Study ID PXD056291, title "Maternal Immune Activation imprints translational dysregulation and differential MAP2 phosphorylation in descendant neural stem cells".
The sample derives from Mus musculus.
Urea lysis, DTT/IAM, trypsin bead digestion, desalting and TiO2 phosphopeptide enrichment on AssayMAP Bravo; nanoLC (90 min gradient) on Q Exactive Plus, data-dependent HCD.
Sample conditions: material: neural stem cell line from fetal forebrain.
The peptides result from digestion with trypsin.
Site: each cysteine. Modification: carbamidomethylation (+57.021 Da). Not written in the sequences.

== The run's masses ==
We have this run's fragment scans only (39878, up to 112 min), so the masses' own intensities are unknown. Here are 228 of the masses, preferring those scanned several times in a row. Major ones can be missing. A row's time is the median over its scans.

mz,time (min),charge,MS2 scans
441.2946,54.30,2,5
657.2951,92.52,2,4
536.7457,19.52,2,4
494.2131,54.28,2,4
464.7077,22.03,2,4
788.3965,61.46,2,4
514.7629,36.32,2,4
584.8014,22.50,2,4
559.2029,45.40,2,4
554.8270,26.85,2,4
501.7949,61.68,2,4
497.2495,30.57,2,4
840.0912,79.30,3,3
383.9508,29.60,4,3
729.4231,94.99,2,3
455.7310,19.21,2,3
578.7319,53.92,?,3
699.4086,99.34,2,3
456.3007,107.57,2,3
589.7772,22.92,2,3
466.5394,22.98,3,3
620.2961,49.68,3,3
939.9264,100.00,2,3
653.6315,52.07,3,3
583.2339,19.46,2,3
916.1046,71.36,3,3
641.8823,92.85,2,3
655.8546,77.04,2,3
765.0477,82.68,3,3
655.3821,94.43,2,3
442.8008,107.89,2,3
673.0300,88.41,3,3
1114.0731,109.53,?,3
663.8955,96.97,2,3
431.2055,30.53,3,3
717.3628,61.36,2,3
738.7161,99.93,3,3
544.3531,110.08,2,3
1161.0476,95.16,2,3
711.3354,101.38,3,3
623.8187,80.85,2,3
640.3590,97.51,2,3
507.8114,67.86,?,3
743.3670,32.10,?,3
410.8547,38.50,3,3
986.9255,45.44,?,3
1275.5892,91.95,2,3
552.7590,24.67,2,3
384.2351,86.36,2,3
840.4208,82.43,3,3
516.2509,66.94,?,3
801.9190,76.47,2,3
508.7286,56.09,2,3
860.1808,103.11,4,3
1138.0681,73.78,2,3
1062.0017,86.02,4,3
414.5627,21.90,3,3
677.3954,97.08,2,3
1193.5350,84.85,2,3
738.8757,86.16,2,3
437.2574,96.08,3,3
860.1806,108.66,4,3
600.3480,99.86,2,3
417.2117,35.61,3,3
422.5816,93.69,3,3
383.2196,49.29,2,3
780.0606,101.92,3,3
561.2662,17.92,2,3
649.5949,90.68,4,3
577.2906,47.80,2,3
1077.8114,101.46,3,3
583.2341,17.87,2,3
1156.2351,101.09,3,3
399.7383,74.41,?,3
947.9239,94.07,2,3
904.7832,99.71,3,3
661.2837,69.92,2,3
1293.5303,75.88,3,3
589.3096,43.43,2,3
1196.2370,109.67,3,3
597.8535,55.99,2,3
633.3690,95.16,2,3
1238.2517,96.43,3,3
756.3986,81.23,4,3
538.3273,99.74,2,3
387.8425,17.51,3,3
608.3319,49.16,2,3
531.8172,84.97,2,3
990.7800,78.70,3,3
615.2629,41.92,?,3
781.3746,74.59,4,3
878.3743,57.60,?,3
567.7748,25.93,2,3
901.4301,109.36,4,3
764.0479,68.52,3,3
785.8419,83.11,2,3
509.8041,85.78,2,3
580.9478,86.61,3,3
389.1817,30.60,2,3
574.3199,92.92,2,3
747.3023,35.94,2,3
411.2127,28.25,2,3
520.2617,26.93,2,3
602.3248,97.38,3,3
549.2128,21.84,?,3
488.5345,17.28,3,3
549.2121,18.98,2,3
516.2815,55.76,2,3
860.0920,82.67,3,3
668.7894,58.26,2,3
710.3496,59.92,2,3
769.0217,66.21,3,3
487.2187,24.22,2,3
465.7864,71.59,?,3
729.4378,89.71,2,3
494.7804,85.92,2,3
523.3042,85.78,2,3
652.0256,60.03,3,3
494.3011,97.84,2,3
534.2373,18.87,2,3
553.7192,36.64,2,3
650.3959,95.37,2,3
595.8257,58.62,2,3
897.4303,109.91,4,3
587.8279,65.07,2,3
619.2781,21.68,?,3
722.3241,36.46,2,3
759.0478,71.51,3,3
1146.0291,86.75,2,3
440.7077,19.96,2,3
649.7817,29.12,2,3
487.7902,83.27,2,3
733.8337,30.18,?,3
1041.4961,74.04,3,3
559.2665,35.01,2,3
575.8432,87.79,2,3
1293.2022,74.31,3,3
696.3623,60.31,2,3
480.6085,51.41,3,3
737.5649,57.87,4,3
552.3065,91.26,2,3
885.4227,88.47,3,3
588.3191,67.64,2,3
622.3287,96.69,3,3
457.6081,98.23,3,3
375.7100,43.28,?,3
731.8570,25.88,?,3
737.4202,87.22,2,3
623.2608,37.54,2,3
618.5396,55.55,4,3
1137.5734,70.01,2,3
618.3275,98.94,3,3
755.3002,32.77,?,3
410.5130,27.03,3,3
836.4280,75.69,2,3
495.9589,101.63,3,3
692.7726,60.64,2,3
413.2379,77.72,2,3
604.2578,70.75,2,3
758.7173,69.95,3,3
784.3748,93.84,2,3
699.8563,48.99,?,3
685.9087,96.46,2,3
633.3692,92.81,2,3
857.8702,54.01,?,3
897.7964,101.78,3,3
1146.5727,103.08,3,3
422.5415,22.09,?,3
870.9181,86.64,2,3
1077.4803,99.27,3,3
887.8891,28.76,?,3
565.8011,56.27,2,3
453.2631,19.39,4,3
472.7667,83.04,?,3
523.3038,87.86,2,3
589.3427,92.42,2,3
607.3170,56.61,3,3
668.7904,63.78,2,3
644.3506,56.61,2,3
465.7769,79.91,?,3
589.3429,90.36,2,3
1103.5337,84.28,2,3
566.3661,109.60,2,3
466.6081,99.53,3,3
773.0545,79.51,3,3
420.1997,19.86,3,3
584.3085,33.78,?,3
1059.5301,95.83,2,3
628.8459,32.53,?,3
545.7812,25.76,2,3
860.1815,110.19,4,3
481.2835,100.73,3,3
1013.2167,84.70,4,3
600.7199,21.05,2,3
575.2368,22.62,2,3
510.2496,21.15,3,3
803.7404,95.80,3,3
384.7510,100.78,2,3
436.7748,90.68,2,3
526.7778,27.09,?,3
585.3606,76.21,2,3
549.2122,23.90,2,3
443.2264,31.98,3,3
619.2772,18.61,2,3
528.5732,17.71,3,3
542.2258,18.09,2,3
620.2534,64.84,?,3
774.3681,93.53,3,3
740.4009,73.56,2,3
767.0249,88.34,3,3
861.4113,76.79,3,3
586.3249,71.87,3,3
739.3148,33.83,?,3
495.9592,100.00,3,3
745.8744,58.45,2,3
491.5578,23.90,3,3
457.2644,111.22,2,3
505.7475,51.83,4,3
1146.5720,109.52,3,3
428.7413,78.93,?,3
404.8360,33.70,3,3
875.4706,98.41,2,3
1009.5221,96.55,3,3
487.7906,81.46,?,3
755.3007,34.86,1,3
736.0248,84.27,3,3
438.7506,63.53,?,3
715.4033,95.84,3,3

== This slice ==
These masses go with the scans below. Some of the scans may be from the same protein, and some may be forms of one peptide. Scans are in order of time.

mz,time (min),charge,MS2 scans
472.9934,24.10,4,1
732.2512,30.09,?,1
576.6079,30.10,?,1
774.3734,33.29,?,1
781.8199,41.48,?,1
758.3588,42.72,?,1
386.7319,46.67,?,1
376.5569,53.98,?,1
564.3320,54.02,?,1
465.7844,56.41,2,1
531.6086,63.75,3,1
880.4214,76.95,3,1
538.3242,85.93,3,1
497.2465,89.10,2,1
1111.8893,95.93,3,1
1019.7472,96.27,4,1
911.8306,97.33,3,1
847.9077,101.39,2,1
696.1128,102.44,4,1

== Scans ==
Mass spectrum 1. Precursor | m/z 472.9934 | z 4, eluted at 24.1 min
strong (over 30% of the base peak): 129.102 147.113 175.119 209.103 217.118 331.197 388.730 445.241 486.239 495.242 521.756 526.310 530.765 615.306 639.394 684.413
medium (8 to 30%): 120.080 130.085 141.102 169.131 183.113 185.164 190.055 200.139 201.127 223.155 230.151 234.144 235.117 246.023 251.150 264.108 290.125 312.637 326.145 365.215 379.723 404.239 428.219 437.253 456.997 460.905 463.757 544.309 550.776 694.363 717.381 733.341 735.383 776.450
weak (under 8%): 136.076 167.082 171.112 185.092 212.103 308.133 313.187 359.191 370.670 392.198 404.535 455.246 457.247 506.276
Assigned peaks: 129.102 y1-H2O; 130.085 y1-NH3; 147.113 y1; 212.103 b4^2+; 217.118 y2-NH3; 234.144 y2; 308.133 b3-H2O; 313.187 y3-H2O; 326.145 b3; 331.197 y3; 428.219 y4-NH3; 445.241 y4; 486.239 b10-H2O^2+; 495.242 b10^2+; 521.756 b11-H2O^2+; 530.765 b11^2+; 544.309 y5
Hits: {"STHPVTAHGTAPSTVNPSK": "99%"}

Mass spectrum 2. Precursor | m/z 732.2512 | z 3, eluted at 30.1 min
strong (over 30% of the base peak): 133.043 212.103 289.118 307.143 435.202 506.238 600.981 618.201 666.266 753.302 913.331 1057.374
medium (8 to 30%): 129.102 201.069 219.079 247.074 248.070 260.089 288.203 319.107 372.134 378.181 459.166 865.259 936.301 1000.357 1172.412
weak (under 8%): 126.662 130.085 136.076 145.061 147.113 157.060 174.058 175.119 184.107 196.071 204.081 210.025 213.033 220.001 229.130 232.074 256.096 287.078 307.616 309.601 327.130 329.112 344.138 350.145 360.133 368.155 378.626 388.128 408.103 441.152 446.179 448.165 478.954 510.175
Assigned peaks: 129.102 y1-H2O; 130.085 y1-NH3; 133.043 imm(C(cam)); 145.061 int(GS); 147.113 y1; 184.107 int(PN-CO); 204.081 int(CA-CO); 212.103 int(PN); 219.079 a2; 232.074 int(CA); 247.074 b2; 248.070 int(CS); 260.089 int(SDG); 307.143 y2; 319.107 int(SCA); 327.130 int(DPN); 360.133 int(CAGA); 372.134 int(PNC); 378.181 y3; 408.103 int(CSC); 435.202 y4; 448.165 y8-H2O^2+; 459.166 int(PNCS); 506.238 y5; 618.201 b5; 666.266 y6; 753.302 y7; 865.259 b7; 913.331 y8; 936.301 b8; 1000.357 y9; 1172.412 y11
Hits: {"MDPNCSCASDGSCSCAGACK": "99%"}

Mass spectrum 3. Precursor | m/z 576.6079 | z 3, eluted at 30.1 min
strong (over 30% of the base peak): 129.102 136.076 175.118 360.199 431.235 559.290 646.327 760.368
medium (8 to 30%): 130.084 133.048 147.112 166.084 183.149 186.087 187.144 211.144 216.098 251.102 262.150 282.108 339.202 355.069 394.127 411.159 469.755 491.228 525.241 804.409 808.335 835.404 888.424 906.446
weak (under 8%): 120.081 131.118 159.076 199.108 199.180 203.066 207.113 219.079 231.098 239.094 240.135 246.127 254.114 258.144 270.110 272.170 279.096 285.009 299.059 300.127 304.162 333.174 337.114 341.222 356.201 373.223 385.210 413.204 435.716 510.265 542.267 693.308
Assigned peaks: 175.118 y1; 203.066 b2; 282.108 b3-H2O; 300.127 int(QGGG); 339.202 int(PLQ); 360.199 y3; 385.210 a4; 413.204 b4; 431.235 y4; 435.716 y8-H2O^2+; 510.265 int(PLQGGG); 542.267 y5-NH3; 559.290 y5; 646.327 y6; 760.368 y7; 888.424 y8
Hits: {"DSPLQGGGQQNSQAGQR": "99%"}

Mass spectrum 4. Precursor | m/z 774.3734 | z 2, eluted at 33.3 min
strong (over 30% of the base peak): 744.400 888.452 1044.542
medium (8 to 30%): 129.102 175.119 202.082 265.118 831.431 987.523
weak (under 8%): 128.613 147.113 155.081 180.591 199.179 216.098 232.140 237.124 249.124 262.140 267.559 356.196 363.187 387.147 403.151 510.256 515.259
Assigned peaks: 175.119 y1; 202.082 b2; 216.098 int(NT); 232.140 y2; 744.400 y7; 831.431 y8; 888.452 y9; 987.523 y10; 1044.542 y11
Hits: {"NSSNTGVGSPSNTIGR": "99%"}

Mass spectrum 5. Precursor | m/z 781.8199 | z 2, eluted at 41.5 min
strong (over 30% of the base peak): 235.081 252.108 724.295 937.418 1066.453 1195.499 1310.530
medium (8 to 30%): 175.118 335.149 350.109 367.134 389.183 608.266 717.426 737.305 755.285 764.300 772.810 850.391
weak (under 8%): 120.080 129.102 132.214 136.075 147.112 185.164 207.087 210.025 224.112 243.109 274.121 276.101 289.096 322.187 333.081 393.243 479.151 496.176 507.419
Assigned peaks: 175.118 y1; 224.112 a2; 235.081 b2-NH3; 252.108 b2; 274.121 int(CL); 335.149 y2; 350.109 b3-NH3; 367.134 b3; 479.151 b4-NH3; 496.176 b4; 608.266 y4; 724.295 y11^2+; 737.305 y5; 772.810 precursor-NH3^2+; 850.391 y6; 937.418 y7; 1066.453 y8; 1195.499 y9; 1310.530 y10
Hits: {"NHDEESLECLCR selected as M+1": "90%"}

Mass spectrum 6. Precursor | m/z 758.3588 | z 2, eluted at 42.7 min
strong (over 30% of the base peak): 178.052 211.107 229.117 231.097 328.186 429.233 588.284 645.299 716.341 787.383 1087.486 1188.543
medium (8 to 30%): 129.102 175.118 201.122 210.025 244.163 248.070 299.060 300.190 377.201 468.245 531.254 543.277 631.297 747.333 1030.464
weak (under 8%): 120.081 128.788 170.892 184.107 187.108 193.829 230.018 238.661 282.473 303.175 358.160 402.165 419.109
Assigned peaks: 175.118 y1; 201.122 a2; 211.107 b2-H2O; 229.117 b2; 300.190 a3; 303.175 y3; 328.186 b3; 429.233 b4; 468.245 b5-H2O; 531.254 y7; 543.277 b6; 588.284 y8; 645.299 y9; 716.341 y10; 787.383 y11; 1030.464 y14; 1087.486 y15; 1188.543 y16
Hits: {"[Acetyl]-SVVTGGGEAAGGGGGGGAR": "99%"}

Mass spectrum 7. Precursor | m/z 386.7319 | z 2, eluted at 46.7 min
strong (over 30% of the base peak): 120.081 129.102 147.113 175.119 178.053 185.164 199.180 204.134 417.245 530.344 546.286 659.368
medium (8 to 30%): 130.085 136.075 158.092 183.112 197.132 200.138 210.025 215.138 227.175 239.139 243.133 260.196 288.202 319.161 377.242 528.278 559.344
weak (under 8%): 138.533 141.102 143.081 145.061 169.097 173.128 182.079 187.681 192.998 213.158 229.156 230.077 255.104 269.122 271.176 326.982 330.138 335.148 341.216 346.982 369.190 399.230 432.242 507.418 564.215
Assigned peaks: 129.102 y1-H2O; 130.085 y1-NH3; 147.113 y1; 199.180 a2; 204.134 y2; 227.175 b2; 417.245 y4; 528.278 y5-H2O; 546.286 y5; 659.368 y6
Hits: {"IIEVNGK": "98%"}

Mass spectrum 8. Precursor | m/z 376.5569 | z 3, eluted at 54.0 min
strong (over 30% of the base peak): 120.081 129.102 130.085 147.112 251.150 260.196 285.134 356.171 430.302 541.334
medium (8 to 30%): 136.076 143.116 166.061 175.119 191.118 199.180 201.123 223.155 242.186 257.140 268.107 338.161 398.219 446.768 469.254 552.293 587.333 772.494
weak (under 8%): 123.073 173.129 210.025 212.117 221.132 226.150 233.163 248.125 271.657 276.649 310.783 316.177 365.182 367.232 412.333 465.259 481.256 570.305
Assigned peaks: 120.081 imm(F); 129.102 y1-H2O; 130.085 y1-NH3; 147.112 y1; 191.118 a2; 223.155 int(HI-CO); 242.186 y2-H2O; 251.150 int(HI); 257.140 int(FH-CO); 260.196 y2; 276.649 b5-H2O^2+; 285.134 int(FH); 338.161 b3-H2O; 356.171 b3; 398.219 int(FHI); 430.302 y4; 446.768 y8-NH3^2+; 469.254 b4; 541.334 y5-NH3; 552.293 b5-H2O; 570.305 b5; 772.494 y7
Hits: {"AFHITQGLLK": "99%"}

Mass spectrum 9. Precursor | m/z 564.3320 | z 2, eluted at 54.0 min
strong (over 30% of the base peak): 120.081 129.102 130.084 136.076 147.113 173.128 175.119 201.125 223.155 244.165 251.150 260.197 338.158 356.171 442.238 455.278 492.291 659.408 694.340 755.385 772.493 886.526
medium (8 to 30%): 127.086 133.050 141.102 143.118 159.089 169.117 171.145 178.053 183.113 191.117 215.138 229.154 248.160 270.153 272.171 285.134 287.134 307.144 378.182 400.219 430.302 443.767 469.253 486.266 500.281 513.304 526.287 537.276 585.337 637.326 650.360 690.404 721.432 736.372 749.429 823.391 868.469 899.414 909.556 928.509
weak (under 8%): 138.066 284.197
The same neutral mass as scan 8, in a different charge state and at about the same time. Shared peaks include that scan's b3, b4, y1, y2, y4 and y7.
Assigned peaks: 120.081 imm(F); 129.102 y1-H2O; 130.084 y1-NH3; 147.113 y1; 191.117 a2; 260.197 y2; 284.197 int(GLL); 287.134 int(TQG); 338.158 b3-H2O; 356.171 b3; 400.219 int(ITQG); 430.302 y4; 455.278 y8^2+; 469.253 b4; 659.408 y6; 755.385 b7; 772.493 y7; 868.469 b8; 909.556 y8
Hits: {"AFHITQGLLK": "99%"}

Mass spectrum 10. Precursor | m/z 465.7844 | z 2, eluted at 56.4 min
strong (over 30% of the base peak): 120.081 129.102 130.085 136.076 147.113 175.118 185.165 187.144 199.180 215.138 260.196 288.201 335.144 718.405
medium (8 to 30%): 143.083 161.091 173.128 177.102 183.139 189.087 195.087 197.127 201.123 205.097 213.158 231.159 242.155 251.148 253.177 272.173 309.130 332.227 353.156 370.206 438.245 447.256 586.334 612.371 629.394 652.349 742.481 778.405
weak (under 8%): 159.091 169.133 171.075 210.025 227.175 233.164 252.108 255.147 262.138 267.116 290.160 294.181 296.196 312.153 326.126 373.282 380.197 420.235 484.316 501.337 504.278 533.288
Assigned peaks: 129.102 y1-H2O; 130.085 y1-NH3; 147.113 y1; 161.091 a2; 171.075 b2-H2O; 189.087 b2; 260.196 y2; 373.282 y3; 484.316 y4-NH3; 501.337 y4; 612.371 y5-NH3; 629.394 y5; 742.481 y6
Hits: {"STLQQLLK": "99%"}

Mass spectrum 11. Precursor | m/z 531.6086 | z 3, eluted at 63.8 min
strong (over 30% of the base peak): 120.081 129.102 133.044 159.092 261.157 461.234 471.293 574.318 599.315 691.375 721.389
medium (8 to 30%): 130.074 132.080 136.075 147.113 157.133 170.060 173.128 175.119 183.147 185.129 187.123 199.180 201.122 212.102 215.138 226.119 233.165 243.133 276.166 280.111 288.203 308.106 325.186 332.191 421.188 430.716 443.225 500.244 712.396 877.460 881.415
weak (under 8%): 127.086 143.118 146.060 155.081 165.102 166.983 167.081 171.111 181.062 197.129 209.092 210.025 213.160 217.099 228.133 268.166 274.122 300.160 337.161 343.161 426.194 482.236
Assigned peaks: 120.081 b2-H2O^2+; 129.102 y1-H2O; 133.044 imm(C(cam)); 147.113 y1; 261.157 y2; 300.160 b5^2+; 332.191 y3; 343.161 int(QDV); 421.188 int(LCF); 443.225 y4-H2O; 461.234 y4; 482.236 b4-H2O; 500.244 b4; 574.318 y5; 599.315 b5; 712.396 b6; 721.389 y6; 881.415 y7
Hits: {"KQQDVLCFLEANK": "99%"}

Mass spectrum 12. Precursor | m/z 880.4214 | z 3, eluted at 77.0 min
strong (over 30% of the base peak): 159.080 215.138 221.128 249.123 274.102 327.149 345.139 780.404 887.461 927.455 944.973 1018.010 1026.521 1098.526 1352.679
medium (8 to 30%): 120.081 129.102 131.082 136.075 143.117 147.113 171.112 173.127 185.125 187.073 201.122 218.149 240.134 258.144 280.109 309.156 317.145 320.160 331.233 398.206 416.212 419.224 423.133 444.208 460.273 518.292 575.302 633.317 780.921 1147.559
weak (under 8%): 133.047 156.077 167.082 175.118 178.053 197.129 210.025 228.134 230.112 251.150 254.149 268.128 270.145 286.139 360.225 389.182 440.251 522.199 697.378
Assigned peaks: 120.081 imm(F); 129.102 y1-H2O; 131.082 a2; 147.113 y1; 201.122 y2-NH3; 218.149 y2; 274.102 b3; 286.139 int(DAV); 317.145 a4; 331.233 y3; 345.139 b4; 416.212 a5; 423.133 int(CFD); 444.208 b5; 460.273 y4; 522.199 int(VCFD); 575.302 y5; 780.404 y14^2+; 887.461 y16^2+; 944.973 y17^2+; 1098.526 y19^2+
Hits: {"SADAVCFDVDSTVIREEGIDELAK": "90%"}

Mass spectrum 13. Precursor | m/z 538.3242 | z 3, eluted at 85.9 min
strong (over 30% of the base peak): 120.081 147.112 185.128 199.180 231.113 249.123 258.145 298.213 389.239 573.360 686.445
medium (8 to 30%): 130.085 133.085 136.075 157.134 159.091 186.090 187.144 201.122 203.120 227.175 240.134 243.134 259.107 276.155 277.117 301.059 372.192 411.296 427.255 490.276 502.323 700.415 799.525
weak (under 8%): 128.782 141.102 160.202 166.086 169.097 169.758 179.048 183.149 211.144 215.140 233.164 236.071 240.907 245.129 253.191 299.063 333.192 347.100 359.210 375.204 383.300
Assigned peaks: -
Hits: no confident match

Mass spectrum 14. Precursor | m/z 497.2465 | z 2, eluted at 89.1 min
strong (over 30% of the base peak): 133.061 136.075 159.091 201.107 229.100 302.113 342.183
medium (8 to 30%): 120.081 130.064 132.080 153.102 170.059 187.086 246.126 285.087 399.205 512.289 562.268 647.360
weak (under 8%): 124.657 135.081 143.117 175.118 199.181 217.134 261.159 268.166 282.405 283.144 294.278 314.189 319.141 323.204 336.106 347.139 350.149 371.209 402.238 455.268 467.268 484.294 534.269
Assigned peaks: 133.061 y1; 136.075 imm(Y); 159.091 imm(W); 201.107 a2; 229.100 b2; 302.113 y2-NH3; 314.189 a3; 319.141 y2; 342.183 b3; 350.149 int(YW); 455.268 b4; 484.294 a5; 512.289 b5
Hits: {"PMILGYWN": "99%"}

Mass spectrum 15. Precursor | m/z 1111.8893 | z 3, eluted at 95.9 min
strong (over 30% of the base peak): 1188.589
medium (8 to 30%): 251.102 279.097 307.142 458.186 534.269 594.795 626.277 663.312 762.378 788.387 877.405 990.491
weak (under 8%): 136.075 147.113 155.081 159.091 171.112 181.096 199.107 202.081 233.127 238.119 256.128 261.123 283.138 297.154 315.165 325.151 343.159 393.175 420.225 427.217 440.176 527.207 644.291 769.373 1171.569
Assigned peaks: 136.075 imm(Y); 147.113 y1; 155.081 int(PG); 171.112 int(PT-CO); 181.096 int(PT-H2O); 199.107 int(PT); 202.081 int(NS); 238.119 int(PGT-H2O); 251.102 a2; 256.128 int(PGT); 279.097 b2; 297.154 int(NSL-H2O); 307.142 y2; 315.165 int(NSL); 325.151 int(VEN-H2O); 343.159 int(VEN); 420.225 y3; 427.217 int(PTLD); 458.186 int(DVEN); 534.269 y4; 594.795 y10^2+; 663.312 y5; 762.378 y6; 788.387 b7-NH3; 877.405 y7; 990.491 y8; 1171.569 y10-NH3; 1188.589 y10
Hits: {"DYVNSLLVQGGVGSLPGTSDSVPTLDVENICK": "90%"}

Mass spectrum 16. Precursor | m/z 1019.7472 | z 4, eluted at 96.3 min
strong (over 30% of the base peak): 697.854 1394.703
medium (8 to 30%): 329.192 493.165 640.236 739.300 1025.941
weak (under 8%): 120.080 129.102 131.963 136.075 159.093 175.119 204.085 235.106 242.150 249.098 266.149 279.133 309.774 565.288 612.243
Assigned peaks: 120.080 imm(F); 136.075 imm(Y); 159.093 imm(W); 175.119 y1; 235.106 int(YA); 242.150 int(AGL); 249.098 b2; 266.149 int(PPA); 329.192 y3; 493.165 b4; 565.288 y10^2+; 612.243 a5; 640.236 b5; 697.854 y13^2+; 739.300 b6; 1394.703 y13
Hits: {"[Gln->pyro-Glu]-QHEDFVWLHDTLTETTDYAGLIIPPAPTKPDFDGPR": "60%"}

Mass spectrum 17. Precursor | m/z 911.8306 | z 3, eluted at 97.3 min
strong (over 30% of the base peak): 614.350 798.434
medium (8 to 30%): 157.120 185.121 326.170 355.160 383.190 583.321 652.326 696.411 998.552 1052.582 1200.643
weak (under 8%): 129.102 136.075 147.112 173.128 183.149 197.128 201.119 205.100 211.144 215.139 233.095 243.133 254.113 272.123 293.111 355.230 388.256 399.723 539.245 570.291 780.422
Assigned peaks: 129.102 y1-H2O; 147.112 y1; 183.149 int(PL-CO); 211.144 int(PL); 272.123 int(DGV); 326.170 int(PLD); 355.160 int(PEQ); 355.230 b4; 383.190 int(PLDG); 388.256 y3; 399.723 y7^2+; 539.245 int(PSPEQ); 570.291 int(PMLLD); 583.321 b6; 614.350 y5; 652.326 int(PSPEQL); 696.411 b7; 780.422 y7-H2O; 798.434 y7; 998.552 y9; 1052.582 b10; 1200.643 y11
Hits: {"AILGPMLLDQPLDGVTTSLPSPEQLK": "90%"}

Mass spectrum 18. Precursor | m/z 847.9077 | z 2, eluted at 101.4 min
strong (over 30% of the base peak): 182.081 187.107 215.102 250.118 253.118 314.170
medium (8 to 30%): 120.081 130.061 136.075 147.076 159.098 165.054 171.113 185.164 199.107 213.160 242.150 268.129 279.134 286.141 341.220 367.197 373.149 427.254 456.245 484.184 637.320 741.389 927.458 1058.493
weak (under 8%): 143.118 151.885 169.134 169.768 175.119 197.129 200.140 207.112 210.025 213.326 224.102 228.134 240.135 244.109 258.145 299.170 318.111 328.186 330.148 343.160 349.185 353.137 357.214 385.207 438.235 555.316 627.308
Assigned peaks: 136.075 imm(Y); 143.118 int(VA-CO); 171.113 int(VA); 182.081 y1; 185.164 int(VL-CO); 187.107 a2; 199.107 int(PT); 213.160 int(VL); 215.102 b2; 240.135 int(SVA-H2O); 242.150 int(LQ); 244.109 int(WG); 253.118 y2; 258.145 int(SVA); 268.129 int(PTS-H2O); 286.141 int(PTS); 314.170 b3; 318.111 int(GEM); 330.148 int(MPT); 341.220 int(VLQ); 373.149 int(WGE); 385.207 int(PTSV); 427.254 b4; 456.245 int(PTSVA); 555.316 b5; 637.320 y6; 741.389 b6; 927.458 b8; 1058.493 b9
Hits: {"DVVLQWGEMPTSVAY": "99%"}

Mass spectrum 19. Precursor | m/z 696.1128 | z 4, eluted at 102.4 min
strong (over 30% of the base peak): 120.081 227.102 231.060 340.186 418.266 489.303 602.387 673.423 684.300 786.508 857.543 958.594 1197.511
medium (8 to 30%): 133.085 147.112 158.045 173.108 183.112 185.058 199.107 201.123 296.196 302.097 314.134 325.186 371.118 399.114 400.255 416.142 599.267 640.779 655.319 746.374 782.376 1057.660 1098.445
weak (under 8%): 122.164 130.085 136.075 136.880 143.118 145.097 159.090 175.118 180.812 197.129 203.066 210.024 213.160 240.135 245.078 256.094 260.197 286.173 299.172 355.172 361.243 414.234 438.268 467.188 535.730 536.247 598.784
Assigned peaks: 120.081 imm(F); 130.085 y1-NH3; 147.112 y1; 199.107 int(PE-CO); 201.123 y4-NH3^2+; 213.160 int(IV); 227.102 int(PE); 260.197 y2; 314.134 int(SPE); 340.186 int(PEI); 361.243 y3; 400.255 y4-H2O; 418.266 y4; 467.188 b9-NH3^2+; 489.303 y5; 536.247 int(PETHA); 602.387 y6; 640.779 b12-NH3^2+; 673.423 y7; 684.300 b13-NH3^2+; 786.508 y8; 857.543 y9; 958.594 y10; 1057.660 y11
Hits: {"NDANPETHAFVTSPEIVTALAIAGTLK selected as M+1": "90%"}

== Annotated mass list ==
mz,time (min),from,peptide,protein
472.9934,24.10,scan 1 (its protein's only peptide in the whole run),STHPVTAHGTAPSTVNPSK,Nol8 (rests on one peptide)
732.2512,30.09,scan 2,MDPNCSCASDGSCSCAGACK,Mt2
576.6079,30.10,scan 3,DSPLQGGGQQNSQAGQR,Map4k4
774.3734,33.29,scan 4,NSSNTGVGSPSNTIGR,Clasp1
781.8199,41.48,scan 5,NHDEESLECLCR selected as M+1,-
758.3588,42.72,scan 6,[Acetyl]-SVVTGGGEAAGGGGGGGAR,Ppp1r14c
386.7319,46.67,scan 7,IIEVNGK,Septin7 (or a close relative)
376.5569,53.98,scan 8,AFHITQGLLK,Pfas
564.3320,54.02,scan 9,AFHITQGLLK,Pfas
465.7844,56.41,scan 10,STLQQLLK,Ncapd2
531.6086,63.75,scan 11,KQQDVLCFLEANK,Sh3bgrl
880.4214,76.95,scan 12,SADAVCFDVDSTVIREEGIDELAK,Psph
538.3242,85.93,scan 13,not assigned,-
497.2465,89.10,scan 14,PMILGYWN,Gstm1
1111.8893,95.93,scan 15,DYVNSLLVQGGVGSLPGTSDSVPTLDVENICK,Tmpo
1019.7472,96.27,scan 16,[Gln->pyro-Glu]-QHEDFVWLHDTLTETTDYAGLIIPPAPTKPDFDGPR (uncertain),"Snx5, if the peptide is right"
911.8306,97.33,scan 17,AILGPMLLDQPLDGVTTSLPSPEQLK,Plcd1
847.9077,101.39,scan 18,DVVLQWGEMPTSVAY,Map4k4 (or a close relative)
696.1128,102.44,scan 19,NDANPETHAFVTSPEIVTALAIAGTLK selected as M+1,Aco2

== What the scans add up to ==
- Scans 3 and 18: 2 peptides of Mitogen-activated protein kinase kinase kinase kinase 4 (Map4k4, P97820). These scans cover residues 628-644 and 1147-1161 of its 1233 residues. 1 of the peptides could also come from a close relative.